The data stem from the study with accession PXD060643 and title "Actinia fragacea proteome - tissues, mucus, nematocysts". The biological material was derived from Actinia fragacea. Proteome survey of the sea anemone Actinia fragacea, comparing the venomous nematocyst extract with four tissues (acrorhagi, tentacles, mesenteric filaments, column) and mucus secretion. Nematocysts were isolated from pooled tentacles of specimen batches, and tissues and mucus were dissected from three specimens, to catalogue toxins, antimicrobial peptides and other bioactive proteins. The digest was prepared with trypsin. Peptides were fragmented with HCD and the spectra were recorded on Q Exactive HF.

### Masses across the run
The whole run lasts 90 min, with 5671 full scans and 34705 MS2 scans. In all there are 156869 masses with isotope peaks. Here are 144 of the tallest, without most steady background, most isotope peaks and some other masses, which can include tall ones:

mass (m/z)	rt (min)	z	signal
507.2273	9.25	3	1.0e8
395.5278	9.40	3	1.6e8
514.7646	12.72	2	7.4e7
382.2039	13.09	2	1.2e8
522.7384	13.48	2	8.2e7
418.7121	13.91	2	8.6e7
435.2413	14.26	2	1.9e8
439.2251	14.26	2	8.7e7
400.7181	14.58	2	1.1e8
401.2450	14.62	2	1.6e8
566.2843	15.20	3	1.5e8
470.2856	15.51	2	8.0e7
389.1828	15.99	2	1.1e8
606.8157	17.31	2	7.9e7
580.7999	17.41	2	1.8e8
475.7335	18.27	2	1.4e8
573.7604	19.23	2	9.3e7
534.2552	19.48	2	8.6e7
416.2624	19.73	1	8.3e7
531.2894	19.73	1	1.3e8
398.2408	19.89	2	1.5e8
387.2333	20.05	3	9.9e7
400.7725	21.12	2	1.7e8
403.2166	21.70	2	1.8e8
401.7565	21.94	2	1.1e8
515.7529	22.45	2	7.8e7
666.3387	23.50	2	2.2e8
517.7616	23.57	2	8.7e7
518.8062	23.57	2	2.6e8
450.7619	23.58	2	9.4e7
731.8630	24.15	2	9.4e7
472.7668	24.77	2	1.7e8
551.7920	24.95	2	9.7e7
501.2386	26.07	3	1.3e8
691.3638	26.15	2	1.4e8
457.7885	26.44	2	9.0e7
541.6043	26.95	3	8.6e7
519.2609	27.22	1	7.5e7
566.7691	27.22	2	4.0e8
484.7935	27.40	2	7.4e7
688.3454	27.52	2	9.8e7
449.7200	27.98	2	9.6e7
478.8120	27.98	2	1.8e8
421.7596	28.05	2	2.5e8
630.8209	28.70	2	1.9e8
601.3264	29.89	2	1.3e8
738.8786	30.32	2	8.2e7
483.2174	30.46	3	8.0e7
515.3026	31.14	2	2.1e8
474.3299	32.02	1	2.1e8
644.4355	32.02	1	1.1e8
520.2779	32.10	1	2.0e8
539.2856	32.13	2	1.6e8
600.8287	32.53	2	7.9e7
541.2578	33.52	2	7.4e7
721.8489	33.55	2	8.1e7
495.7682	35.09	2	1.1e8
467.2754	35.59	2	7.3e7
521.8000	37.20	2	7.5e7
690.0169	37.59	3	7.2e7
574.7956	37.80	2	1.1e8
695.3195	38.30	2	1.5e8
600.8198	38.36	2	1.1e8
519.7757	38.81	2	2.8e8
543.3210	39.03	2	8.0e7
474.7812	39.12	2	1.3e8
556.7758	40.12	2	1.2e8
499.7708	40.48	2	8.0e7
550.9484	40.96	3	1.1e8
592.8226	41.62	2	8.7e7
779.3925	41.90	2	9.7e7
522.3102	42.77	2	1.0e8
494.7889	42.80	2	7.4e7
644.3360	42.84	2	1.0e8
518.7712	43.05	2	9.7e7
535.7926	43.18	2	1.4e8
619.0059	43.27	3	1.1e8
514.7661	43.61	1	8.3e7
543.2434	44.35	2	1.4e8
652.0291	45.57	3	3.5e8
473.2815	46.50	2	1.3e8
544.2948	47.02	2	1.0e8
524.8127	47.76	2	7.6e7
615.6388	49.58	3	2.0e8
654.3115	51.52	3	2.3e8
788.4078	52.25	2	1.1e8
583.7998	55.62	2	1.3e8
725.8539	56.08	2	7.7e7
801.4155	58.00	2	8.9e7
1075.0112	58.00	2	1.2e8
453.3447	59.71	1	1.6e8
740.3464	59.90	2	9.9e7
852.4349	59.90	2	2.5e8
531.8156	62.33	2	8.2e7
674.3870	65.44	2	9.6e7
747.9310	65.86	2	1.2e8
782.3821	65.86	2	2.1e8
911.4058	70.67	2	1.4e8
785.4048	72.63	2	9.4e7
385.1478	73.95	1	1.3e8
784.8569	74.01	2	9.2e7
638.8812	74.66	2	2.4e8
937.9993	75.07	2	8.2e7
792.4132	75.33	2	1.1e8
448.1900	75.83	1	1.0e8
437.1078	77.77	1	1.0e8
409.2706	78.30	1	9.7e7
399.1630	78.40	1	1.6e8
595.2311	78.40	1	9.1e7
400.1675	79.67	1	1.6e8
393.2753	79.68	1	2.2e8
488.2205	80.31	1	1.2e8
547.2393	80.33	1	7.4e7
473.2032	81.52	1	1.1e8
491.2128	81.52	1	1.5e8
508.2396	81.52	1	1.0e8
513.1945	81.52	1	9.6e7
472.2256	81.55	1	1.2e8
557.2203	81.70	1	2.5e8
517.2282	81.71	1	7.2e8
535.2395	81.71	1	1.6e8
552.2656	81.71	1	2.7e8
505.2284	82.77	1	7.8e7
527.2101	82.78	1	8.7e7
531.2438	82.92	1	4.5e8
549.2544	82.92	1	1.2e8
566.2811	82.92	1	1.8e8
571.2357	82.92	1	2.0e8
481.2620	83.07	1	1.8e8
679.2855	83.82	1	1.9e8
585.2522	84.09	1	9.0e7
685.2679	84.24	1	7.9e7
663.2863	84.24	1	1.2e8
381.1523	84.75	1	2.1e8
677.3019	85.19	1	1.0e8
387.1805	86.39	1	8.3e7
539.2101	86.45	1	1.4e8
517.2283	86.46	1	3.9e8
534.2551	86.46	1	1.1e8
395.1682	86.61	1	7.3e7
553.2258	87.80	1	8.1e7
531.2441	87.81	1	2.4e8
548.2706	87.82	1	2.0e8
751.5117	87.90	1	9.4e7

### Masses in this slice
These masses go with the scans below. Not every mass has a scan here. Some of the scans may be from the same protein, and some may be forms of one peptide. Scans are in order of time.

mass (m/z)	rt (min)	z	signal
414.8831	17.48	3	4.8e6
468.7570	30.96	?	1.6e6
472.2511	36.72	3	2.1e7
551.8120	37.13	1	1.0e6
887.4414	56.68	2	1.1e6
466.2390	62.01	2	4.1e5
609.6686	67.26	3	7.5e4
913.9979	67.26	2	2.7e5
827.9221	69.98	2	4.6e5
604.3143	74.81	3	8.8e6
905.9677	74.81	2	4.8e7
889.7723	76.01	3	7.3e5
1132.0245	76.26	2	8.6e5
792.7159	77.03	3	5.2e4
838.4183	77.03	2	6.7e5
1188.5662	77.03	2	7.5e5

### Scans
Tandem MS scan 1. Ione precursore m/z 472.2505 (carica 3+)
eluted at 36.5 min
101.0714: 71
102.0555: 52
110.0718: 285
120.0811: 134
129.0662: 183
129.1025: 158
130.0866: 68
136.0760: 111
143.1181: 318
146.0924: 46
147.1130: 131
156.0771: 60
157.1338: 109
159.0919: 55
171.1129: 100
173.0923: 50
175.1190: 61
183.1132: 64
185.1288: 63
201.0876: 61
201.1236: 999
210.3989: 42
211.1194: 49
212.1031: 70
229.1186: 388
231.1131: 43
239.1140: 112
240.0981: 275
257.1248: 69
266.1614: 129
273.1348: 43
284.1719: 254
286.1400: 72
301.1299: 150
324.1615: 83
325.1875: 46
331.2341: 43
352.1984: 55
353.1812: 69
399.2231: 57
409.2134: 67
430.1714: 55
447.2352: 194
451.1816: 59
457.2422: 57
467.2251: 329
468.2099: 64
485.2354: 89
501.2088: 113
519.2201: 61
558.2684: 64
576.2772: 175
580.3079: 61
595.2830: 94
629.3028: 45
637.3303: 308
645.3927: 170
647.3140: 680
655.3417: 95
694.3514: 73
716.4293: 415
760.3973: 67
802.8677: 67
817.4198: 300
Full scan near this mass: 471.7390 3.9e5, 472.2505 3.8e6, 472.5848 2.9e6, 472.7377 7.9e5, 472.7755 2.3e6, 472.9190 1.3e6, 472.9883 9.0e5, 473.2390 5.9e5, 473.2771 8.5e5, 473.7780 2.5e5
Ions assigned: a(1) (101.0714), immonium E (102.0555), immonium H (110.0718), y(1)-18 (129.1025), y(1)-17 (130.0866), immonium Y (136.0760), int. IG-28 (143.1181), y(1) (147.1130), int. IA-28 (157.1338), int. IG (171.1129), int. AE-28 (173.0923), int. IA (185.1288), int. AE (201.0876), int. ID-28 (201.1236), int. ID (229.1186), b(2)-18 (239.1140), b(2)-17 (240.0981), b(2) (257.1248), y(2)-18 (266.1614), int. YH-28 (273.1348), y(2) (284.1719), int. DIG (286.1400), int. YH (301.1299), y(5)^2 (324.1615), b(3)-18 (352.1984), b(3)-17 (353.1812), int. IDIG (399.2231), y(7)^2 (409.2134), int. EYH (430.1714), y(3) (447.2352), y(8)-17^2 (457.2422), b(4)-18 (467.2251), b(4)-17 (468.2099), b(4) (485.2354), int. AEYH (501.2088), y(4)-18 (558.2684), y(4) (576.2772), b(5)-18 (580.3079), y(5)-18 (629.3028), b(6)-18 (637.3303), y(5) (647.3140), b(6) (655.3417), y(6) (760.3973), y(7) (817.4198)
ID: QQIDIGIAEYHK
Probability correct: 0.99
Not ruled out: -
From: Metalloendopeptidase (LOC116290089, A0A6P8HBG8, Actinia tenebrosa)

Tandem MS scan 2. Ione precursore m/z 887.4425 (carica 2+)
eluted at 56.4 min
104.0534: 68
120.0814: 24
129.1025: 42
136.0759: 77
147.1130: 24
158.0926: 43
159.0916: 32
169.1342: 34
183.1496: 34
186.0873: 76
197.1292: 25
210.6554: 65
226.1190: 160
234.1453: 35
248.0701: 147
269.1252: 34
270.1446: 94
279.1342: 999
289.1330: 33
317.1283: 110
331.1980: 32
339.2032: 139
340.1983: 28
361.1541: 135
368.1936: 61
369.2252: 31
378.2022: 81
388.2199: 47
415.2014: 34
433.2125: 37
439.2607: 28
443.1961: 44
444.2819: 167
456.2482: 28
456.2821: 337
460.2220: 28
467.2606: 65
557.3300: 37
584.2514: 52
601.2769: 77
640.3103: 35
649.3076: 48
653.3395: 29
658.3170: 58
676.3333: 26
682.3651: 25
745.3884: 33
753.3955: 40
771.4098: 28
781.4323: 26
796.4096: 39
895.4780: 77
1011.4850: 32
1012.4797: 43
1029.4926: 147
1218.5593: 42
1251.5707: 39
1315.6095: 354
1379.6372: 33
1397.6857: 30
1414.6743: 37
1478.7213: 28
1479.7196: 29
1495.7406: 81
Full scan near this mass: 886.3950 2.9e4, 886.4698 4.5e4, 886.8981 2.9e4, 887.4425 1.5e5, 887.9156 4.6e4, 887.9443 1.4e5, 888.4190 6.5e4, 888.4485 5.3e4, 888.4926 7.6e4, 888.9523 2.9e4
Ions assigned: immonium M (104.0534), immonium Y (136.0759), a(2) (158.0926), immonium W (159.0916), int. VP-28 (169.1342), b(2) (186.0873), int. VP (197.1292), int. PNG (269.1252), y(2) (279.1342), a(3) (289.1330), b(3) (317.1283), int. PNGV (368.1936), y(3) (378.2022), int. PNGVV (467.2606), b(6)-17 (584.2514), b(6) (601.2769), b(12)^2 (649.3076), y(7) (745.3884), b(9)-18 (1011.4850), b(9) (1029.4926), b(14)-17 (1478.7213), b(14)-17+i (1479.7196), b(14) (1495.7406)
ID: NAMANVNKWPNGVVPY
Probability correct: 0.90
Not ruled out: -
From: Metalloendopeptidase (LOC116290089, A0A6P8HBG8, Actinia tenebrosa)

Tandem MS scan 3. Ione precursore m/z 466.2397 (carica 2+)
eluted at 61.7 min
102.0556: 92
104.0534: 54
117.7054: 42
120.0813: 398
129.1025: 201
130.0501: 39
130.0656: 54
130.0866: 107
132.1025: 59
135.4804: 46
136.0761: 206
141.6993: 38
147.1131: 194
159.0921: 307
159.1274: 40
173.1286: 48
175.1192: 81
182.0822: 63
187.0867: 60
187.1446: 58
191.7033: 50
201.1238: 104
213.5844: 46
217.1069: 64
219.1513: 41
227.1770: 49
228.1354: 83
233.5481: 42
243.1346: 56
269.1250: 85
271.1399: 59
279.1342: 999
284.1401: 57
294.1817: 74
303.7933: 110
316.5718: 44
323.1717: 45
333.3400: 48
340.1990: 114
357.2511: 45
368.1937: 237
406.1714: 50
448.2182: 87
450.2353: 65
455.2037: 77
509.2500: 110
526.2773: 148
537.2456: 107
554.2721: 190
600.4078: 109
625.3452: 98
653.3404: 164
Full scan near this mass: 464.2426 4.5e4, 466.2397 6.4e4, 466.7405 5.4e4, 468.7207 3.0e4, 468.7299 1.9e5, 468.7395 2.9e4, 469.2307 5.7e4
Ions assigned: immonium Y (136.0761), immonium W (159.0921), y(1) (182.0822), int. PNG (269.1250), int. NGV (271.1399), y(2) (279.1342), b(2) (284.1401), int. PNGV (368.1937), b(4) (455.2037), a(5) (526.2773), b(5)-17 (537.2456), b(5) (554.2721), a(6) (625.3452), b(6) (653.3404)
ID: WPNGVVPY
Probability correct: 0.98
Not ruled out: -
From: Metalloendopeptidase (LOC116290089, A0A6P8HBG8, Actinia tenebrosa)

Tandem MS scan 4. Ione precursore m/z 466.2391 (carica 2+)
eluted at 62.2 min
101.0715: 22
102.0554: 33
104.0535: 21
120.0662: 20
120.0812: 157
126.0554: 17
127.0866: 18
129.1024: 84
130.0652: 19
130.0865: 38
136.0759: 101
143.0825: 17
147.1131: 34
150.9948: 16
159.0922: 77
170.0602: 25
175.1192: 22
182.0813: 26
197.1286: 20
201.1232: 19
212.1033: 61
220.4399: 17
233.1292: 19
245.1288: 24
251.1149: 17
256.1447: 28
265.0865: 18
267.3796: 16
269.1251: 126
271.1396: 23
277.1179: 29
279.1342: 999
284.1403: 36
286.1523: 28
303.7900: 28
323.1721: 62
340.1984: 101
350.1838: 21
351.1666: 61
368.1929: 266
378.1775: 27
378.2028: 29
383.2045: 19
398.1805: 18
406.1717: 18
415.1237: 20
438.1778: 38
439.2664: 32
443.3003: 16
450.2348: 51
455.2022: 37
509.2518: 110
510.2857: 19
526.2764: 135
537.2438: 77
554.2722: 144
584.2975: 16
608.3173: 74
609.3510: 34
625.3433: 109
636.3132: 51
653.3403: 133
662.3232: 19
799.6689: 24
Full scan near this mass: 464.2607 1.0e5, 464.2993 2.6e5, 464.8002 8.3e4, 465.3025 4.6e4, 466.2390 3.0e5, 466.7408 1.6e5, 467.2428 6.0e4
Same precursor as scan 3. The peaks in common include that scan's b(2), b(4), b(5), b(6), y(1) and y(2).
Ions assigned: immonium Y (136.0759), immonium W (159.0922), y(1) (182.0813), int. VP (197.1286), int. PN (212.1033), a(2) (256.1447), int. PNG (269.1251), int. NGV (271.1396), y(2) (279.1342), b(2) (284.1403), int. PNGV (368.1929), y(3) (378.2028), b(3) (398.1805), b(4)-17 (438.1778), b(4) (455.2022), a(5) (526.2764), b(5)-17 (537.2438), b(5) (554.2722), a(6) (625.3433), b(6)-17 (636.3132), b(6) (653.3403)
ID: WPNGVVPY
Probability correct: 0.99
Not ruled out: -
From: Metalloendopeptidase (LOC116290089, A0A6P8HBG8, Actinia tenebrosa)

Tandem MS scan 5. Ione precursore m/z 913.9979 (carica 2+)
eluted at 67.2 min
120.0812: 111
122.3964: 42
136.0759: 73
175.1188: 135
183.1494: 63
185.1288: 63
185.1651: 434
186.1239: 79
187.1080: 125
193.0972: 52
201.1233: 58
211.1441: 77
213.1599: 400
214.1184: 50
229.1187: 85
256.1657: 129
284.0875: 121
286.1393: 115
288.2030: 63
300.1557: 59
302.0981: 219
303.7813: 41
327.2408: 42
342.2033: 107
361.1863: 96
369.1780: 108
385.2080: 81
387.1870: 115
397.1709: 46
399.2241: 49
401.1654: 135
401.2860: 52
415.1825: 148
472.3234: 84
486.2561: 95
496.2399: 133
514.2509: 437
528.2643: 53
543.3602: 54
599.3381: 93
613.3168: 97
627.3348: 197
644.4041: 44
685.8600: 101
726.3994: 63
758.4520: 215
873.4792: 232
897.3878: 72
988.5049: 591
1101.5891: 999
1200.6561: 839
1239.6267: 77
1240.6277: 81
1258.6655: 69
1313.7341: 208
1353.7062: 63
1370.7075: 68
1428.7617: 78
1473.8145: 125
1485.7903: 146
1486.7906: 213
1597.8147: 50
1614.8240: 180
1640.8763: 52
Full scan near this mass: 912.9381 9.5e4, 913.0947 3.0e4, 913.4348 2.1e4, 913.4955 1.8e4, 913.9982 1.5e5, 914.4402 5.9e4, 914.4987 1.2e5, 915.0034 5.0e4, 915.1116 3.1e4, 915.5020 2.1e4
Ions assigned: y(1) (175.1188), int. AL (185.1288), a(2) (185.1651), int. VE-28 (201.1233), b(2) (213.1599), int. VE (229.1187), int. AAL (256.1657), int. EGD-18 (284.0875), int. VEG (286.1393), y(2) (288.2030), int. EGD (302.0981), b(3) (342.2033), int. GDIV (385.2080), b(4) (399.2241), int. VEGD (401.1654), y(3) (401.2860), int. EGDI (415.1825), y(4) (472.3234), a(5) (486.2561), b(5)-18 (496.2399), b(5) (514.2509), y(5) (543.3602), a(6) (599.3381), b(6) (627.3348), y(6) (644.4041), b(7) (726.3994), y(7) (758.4520), y(8) (873.4792), y(9) (988.5049), y(10) (1101.5891), y(11) (1200.6561), y(12) (1313.7341), y(13) (1428.7617), y(14) (1485.7903), y(14)+i (1486.7906), y(15)-17 (1597.8147), y(15) (1614.8240)
ID: IVEGDIVLDDNTAALLR
Probability correct: 0.99
Not ruled out: -
From: Metalloendopeptidase (LOC116290089, A0A6P8HBG8, Actinia tenebrosa)

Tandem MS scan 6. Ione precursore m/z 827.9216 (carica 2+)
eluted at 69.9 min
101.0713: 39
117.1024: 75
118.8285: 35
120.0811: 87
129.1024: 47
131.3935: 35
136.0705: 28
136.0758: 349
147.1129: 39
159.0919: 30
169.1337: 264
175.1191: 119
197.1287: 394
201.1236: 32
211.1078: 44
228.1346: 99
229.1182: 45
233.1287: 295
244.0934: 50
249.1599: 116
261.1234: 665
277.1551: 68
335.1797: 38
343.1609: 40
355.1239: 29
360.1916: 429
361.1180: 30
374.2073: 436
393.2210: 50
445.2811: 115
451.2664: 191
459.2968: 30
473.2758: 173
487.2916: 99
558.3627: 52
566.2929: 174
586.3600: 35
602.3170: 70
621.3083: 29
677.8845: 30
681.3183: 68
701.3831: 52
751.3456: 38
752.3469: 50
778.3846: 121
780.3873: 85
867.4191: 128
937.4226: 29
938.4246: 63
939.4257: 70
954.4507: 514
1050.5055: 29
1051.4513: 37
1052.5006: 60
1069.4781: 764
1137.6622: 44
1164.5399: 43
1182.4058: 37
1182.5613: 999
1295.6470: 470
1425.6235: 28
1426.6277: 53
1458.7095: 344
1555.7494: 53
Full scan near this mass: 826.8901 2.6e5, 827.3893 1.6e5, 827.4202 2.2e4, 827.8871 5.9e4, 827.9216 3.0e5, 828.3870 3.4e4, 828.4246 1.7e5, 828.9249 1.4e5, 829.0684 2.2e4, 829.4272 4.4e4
Ions assigned: immonium Y (136.0758), a(2) (169.1337), y(1) (175.1191), b(2) (197.1287), int. LD-28 (201.1236), int. LD (229.1182), int. PY-28 (233.1287), int. YI-28 (249.1599), int. PY (261.1234), int. YI (277.1551), b(3) (360.1916), int. PYI (374.2073), a(4) (445.2811), y(3) (451.2664), b(4) (473.2758), int. PYIL (487.2916), a(5) (558.3627), y(4) (566.2929), b(5) (586.3600), int. PYILD (602.3170), y(5) (681.3183), b(6) (701.3831), y(13)^2 (778.3846), y(6) (780.3873), y(7) (867.4191), y(8)-17 (937.4226), y(8) (954.4507), y(9) (1069.4781), y(10) (1182.5613), y(11) (1295.6470), y(12) (1458.7095), y(13) (1555.7494)
ID: VPYILDSSVDDYLR
Probability correct: 0.99
Not ruled out: -
From: Metalloendopeptidase (LOC116290089, A0A6P8HBG8, Actinia tenebrosa)

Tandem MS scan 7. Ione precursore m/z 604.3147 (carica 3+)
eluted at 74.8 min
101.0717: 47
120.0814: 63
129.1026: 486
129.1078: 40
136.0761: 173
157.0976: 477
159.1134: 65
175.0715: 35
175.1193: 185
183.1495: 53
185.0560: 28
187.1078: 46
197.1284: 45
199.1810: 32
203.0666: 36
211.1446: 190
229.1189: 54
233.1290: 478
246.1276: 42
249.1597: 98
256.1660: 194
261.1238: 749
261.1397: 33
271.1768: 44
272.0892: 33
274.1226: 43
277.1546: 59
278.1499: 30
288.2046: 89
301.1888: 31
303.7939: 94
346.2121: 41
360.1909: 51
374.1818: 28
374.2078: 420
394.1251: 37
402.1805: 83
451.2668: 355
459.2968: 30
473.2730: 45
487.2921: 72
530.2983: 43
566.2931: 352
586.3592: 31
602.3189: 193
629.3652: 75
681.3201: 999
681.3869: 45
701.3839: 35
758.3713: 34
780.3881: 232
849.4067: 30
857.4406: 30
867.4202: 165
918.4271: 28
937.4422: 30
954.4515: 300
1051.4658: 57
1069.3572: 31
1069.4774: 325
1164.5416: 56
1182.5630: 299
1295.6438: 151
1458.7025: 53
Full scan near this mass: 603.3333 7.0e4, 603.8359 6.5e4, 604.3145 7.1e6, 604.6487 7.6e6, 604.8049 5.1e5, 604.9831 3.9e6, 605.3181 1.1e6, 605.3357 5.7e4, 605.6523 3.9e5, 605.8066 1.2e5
Relative to scan 6, this peptide measures about 156.09 Da heavier. The peaks in common include scan 6's y(5), y(6), y(7), y(8), y(9), y(10), y(11) and y(12). Moved by the same mass: scan 6's b(4) to 629.3652 (b(6) here).
Ions assigned: a(2) (129.1026), immonium Y (136.0761), b(2) (157.0976), int. SV-28 (159.1134), int. SS (175.0715), y(1) (175.1193), int. DS-18 (185.0560), int. SV (187.1078), int. VP (197.1284), int. DS (203.0666), int. LD (229.1189), int. PY-28 (233.1290), int. YI-28 (249.1597), b(3) (256.1660), int. PY (261.1238), y(2)-17 (271.1768), int. YI (277.1546), y(2) (288.2046), int. VPY (360.1909), int. PYI (374.2078), int. DDY (394.1251), y(3) (451.2668), int. VPYI (473.2730), int. PYIL (487.2921), y(4) (566.2931), int. PYILD (602.3189), b(6) (629.3652), y(5) (681.3201), y(6) (780.3881), y(7)-18 (849.4067), y(7) (867.4202), y(8) (954.4515), y(9)-18 (1051.4658), y(9) (1069.4774), y(10)-18 (1164.5416), y(10) (1182.5630), y(11) (1295.6438), y(12) (1458.7025)
ID: GVVPYILDSSVDDYLR
Probability correct: 0.99
Not ruled out: -
From: Metalloendopeptidase (LOC116290089, A0A6P8HBG8, Actinia tenebrosa)

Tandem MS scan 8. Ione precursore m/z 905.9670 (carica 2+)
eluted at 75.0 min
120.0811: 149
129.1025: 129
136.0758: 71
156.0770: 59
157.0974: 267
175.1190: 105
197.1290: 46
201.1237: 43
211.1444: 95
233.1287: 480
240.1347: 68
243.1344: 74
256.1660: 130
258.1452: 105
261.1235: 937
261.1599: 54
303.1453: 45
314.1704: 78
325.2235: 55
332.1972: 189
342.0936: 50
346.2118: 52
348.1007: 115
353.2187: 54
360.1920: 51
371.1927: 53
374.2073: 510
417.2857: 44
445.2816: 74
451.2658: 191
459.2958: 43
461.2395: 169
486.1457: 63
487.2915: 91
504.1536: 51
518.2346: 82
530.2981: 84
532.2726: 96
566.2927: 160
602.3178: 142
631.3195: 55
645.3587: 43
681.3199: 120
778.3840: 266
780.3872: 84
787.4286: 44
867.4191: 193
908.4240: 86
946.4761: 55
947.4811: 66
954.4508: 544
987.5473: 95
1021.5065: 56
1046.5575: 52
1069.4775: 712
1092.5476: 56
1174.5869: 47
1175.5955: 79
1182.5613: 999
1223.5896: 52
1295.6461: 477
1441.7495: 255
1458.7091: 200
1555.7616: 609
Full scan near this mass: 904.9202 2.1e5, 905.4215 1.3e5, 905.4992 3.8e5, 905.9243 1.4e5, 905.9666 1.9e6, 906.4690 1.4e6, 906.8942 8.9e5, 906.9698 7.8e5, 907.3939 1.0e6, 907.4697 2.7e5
Same neutral mass as scan 7, at another charge and at about the same time. Recurring here: that scan's y(5), y(6), y(7), y(8), y(9), y(10), y(11) and y(12).
Ions assigned: a(2) (129.1025), immonium Y (136.0758), b(2) (157.0974), y(1) (175.1190), int. VP (197.1290), int. PY-28 (233.1287), b(3) (256.1660), int. PY (261.1235), a(4) (325.2235), b(4) (353.2187), int. VPY (360.1920), int. PYI (374.2073), y(3) (451.2658), int. PYIL (487.2915), y(4) (566.2927), int. PYILD (602.3178), y(5) (681.3199), y(13)^2 (778.3840), y(6) (780.3872), y(7) (867.4191), y(8) (954.4508), y(9) (1069.4775), y(10) (1182.5613), y(11) (1295.6461), y(12) (1458.7091), y(13) (1555.7616)
ID: GVVPYILDSSVDDYLR
Probability correct: 0.99
Not ruled out: -
From: Metalloendopeptidase (LOC116290089, A0A6P8HBG8, Actinia tenebrosa)

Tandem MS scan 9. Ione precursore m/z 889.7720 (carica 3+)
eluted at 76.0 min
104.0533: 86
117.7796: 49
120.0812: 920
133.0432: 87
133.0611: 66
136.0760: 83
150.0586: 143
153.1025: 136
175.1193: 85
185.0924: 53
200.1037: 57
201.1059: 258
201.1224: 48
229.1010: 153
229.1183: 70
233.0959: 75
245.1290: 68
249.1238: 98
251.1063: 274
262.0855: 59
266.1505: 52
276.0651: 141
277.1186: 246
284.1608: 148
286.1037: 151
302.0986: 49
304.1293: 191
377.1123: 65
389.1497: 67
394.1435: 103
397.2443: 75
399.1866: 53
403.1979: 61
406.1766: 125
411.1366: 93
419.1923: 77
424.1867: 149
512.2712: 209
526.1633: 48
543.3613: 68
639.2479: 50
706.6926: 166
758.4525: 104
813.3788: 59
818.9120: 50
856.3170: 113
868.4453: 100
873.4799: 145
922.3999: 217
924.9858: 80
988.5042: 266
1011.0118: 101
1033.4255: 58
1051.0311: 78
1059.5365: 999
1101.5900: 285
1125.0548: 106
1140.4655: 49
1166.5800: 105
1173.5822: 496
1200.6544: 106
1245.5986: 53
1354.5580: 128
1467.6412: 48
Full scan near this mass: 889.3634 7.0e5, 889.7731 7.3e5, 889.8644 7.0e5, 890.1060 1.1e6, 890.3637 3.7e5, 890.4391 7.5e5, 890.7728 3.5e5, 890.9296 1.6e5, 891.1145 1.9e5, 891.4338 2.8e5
Against scan 5, this peptide measures about 840.31 Da heavier. Recurring here: that scan's y(1), y(5), y(7), y(8), y(9), y(10) and y(11). Moved by the same mass: that scan's b(5) to 1354.5580 (b(13) here), b(6) to 1467.6412 (b(14) here).
Ions assigned: immonium M (104.0533), immonium F (120.0812), y(1) (175.1193), int. PM-28 (201.1059), int. DI-28 (201.1224), int. PM (229.1010), int. DI (229.1183), int. FP (245.1290), b(3)-18 (304.1293), b(4) (419.1923), y(5) (543.3613), y(7) (758.4525), y(15)^2 (818.9120), y(16)^2 (868.4453), y(8) (873.4799), y(17)^2 (924.9858), y(9) (988.5042), y(19)^2 (1011.0118), y(20)-17^2 (1051.0311), y(20)^2 (1059.5365), y(10) (1101.5900), y(21)^2 (1125.0548), y(22)^2 (1173.5822), y(11) (1200.6544), b(13) (1354.5580), b(14) (1467.6412)
ID: SSFPMPGDIVEGDIVLDDNTAALLR plus a sodium ion in place of a proton (+21.982 Da), site not determined
Probability correct: 0.90
Not ruled out: -
From: Metalloendopeptidase (LOC116290089, A0A6P8HBG8, Actinia tenebrosa)

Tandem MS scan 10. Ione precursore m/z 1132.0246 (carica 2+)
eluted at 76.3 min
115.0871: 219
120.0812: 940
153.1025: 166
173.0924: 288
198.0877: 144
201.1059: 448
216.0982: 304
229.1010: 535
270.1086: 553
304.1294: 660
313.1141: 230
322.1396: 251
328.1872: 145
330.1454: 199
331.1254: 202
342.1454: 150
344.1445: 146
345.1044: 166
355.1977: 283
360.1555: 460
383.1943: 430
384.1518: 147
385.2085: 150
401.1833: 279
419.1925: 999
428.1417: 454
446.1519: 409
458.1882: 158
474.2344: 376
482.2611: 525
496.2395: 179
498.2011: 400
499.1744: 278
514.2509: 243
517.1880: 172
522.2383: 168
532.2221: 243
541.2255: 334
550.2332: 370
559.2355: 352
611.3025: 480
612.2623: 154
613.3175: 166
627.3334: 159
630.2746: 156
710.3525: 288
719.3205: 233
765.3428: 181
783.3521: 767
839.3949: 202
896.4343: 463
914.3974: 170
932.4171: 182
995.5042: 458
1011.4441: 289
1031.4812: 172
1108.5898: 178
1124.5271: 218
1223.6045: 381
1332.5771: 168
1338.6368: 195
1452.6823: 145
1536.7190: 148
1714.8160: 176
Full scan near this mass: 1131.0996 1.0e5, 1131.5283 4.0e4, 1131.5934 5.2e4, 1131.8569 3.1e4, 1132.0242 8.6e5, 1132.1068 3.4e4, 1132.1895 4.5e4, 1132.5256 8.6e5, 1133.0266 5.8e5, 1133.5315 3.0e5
Ions assigned: immonium F (120.0812), int. PGD (270.1086), b(3)-18 (304.1294), int. DNT-18 (313.1141), b(3) (322.1396), int. DIV (328.1872), int. DNT (331.1254), int. LDD (344.1445), int. DDN (345.1044), int. PGDI (383.1943), int. GDIV (385.2085), b(4)-18 (401.1833), b(4) (419.1925), int. DDNT (446.1519), int. LDDN (458.1882), int. PGDIV (482.2611), int. PMPGD (498.2011), a(5) (522.2383), b(5)-18 (532.2221), b(5) (550.2332), int. PGDIVE (611.3025), y(7) (719.3205), b(9) (932.4171), b(10) (1031.4812), b(13) (1332.5771)
ID: SSFPMPGDIVEGDIVLDDNTAA
Probability correct: 0.90
Not ruled out: -
From: Metalloendopeptidase (LOC116290089, A0A6P8HBG8, Actinia tenebrosa)

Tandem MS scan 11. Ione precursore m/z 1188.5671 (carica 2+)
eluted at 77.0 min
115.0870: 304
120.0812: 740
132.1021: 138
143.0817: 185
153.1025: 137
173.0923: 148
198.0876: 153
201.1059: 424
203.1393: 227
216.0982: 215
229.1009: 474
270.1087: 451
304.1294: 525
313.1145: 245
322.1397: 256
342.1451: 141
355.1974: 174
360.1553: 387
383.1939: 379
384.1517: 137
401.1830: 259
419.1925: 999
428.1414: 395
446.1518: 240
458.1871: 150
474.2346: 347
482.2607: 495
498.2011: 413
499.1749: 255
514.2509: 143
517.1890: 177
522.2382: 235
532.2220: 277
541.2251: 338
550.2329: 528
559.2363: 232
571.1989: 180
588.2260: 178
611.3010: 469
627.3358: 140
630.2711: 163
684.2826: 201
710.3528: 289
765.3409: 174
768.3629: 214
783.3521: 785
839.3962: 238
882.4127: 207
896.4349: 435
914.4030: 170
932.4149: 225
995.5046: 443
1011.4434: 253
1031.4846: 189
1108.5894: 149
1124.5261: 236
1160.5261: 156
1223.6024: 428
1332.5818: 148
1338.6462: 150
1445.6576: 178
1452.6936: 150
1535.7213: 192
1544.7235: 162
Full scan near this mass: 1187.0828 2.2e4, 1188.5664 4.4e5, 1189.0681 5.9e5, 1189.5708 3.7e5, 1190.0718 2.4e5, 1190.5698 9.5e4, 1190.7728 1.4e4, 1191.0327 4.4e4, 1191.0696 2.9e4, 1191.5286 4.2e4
Relative to scan 10, this peptide measures about 113.09 Da heavier. Recurring here: scan 10's b(3), b(4), b(5), b(9), b(10) and b(13).
Ions assigned: immonium F (120.0812), y(1) (132.1021), y(2) (203.1393), int. PGD (270.1087), b(3)-18 (304.1294), b(3) (322.1397), int. PGDI (383.1939), b(4)-18 (401.1830), b(4) (419.1925), int. DDNT (446.1518), int. LDDN (458.1871), int. PGDIV (482.2607), int. PMPGD (498.2011), a(5) (522.2382), b(5)-18 (532.2220), b(5) (550.2329), int. PGDIVE (611.3010), b(9)-18 (914.4030), b(9) (932.4149), b(10) (1031.4846), b(11) (1160.5261), b(13) (1332.5818), b(14) (1445.6576), b(15) (1544.7235)
ID: SSFPMPGDIVEGDIVLDDNTAAL
Probability correct: 0.99
Not ruled out: -
From: Metalloendopeptidase (LOC116290089, A0A6P8HBG8, Actinia tenebrosa)

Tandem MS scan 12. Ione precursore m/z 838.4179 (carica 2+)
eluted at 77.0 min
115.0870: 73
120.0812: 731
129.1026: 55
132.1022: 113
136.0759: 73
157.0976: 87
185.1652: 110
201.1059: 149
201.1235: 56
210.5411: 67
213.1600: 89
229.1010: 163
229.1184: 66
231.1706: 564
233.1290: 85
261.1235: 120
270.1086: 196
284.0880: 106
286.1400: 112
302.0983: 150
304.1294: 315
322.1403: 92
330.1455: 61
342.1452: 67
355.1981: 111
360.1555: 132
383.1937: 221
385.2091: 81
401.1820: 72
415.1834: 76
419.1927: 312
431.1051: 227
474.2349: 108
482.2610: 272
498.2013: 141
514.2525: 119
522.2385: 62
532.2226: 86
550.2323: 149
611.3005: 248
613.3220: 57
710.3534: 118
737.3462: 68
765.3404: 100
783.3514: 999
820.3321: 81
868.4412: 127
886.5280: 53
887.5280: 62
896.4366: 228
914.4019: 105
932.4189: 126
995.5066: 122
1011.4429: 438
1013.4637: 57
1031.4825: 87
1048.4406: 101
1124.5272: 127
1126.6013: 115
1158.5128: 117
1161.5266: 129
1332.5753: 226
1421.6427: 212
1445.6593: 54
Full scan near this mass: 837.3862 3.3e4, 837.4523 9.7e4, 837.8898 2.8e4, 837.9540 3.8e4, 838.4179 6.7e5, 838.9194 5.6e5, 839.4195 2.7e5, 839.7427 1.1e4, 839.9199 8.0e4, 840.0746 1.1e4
Relative to scan 10, this peptide measures about 587.21 Da lighter. Recurring here: scan 10's b(3), b(4), b(5), b(9), b(10) and b(13). Shifted by that mass: that scan's y(7) to 132.1022 (y(1) here).
Ions assigned: immonium F (120.0812), y(1) (132.1022), y(2)-18 (213.1600), y(2) (231.1706), int. PGD (270.1086), int. EGD-18 (284.0880), int. GDI (286.1400), int. EGD (302.0983), b(3)-18 (304.1294), b(3) (322.1403), int. PGDI (383.1937), int. GDIV (385.2091), b(4)-18 (401.1820), int. EGDI (415.1834), b(4) (419.1927), int. PGDIV (482.2610), int. PMPGD (498.2013), a(5) (522.2385), b(5)-18 (532.2226), b(5) (550.2323), int. PGDIVE (611.3005), b(9)-18 (914.4019), b(9) (932.4189), b(10) (1031.4825), y(11) (1126.6013), b(13) (1332.5753), b(14) (1445.6593)
ID: SSFPMPGDIVEGDIVL
Probability correct: 0.99
Not ruled out: -
From: Metalloendopeptidase (LOC116290089, A0A6P8HBG8, Actinia tenebrosa)

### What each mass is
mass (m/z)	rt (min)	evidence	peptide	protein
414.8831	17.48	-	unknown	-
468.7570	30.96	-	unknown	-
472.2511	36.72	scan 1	QQIDIGIAEYHK	Metalloendopeptidase (A0A6P8HBG8)
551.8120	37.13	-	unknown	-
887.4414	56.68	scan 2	NAMANVNKWPNGVVPY	Metalloendopeptidase (A0A6P8HBG8)
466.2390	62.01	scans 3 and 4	WPNGVVPY	Metalloendopeptidase (A0A6P8HBG8)
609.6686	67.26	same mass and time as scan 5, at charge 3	IVEGDIVLDDNTAALLR	Metalloendopeptidase (A0A6P8HBG8)
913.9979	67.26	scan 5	IVEGDIVLDDNTAALLR	Metalloendopeptidase (A0A6P8HBG8)
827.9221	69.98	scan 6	VPYILDSSVDDYLR	Metalloendopeptidase (A0A6P8HBG8)
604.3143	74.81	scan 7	GVVPYILDSSVDDYLR	Metalloendopeptidase (A0A6P8HBG8)
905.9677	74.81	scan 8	GVVPYILDSSVDDYLR	Metalloendopeptidase (A0A6P8HBG8)
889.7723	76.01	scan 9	SSFPMPGDIVEGDIVLDDNTAALLR and a sodium ion in place of a proton (+21.982 Da), position not fixed by the fragments	Metalloendopeptidase (A0A6P8HBG8)
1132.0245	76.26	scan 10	SSFPMPGDIVEGDIVLDDNTAA	Metalloendopeptidase (A0A6P8HBG8)
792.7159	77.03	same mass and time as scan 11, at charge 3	SSFPMPGDIVEGDIVLDDNTAAL	Metalloendopeptidase (A0A6P8HBG8)
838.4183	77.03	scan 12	SSFPMPGDIVEGDIVL	Metalloendopeptidase (A0A6P8HBG8)
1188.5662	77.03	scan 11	SSFPMPGDIVEGDIVLDDNTAAL	Metalloendopeptidase (A0A6P8HBG8)

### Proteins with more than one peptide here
- Scans 1, 2, 3, 4, 5, 6, 7, 8, 9, 10, 11 and 12: 10 peptides of Metalloendopeptidase (LOC116290089, A0A6P8HBG8, Actinia tenebrosa). These scans cover residues 60-84 and 89-127 of its 602 residues.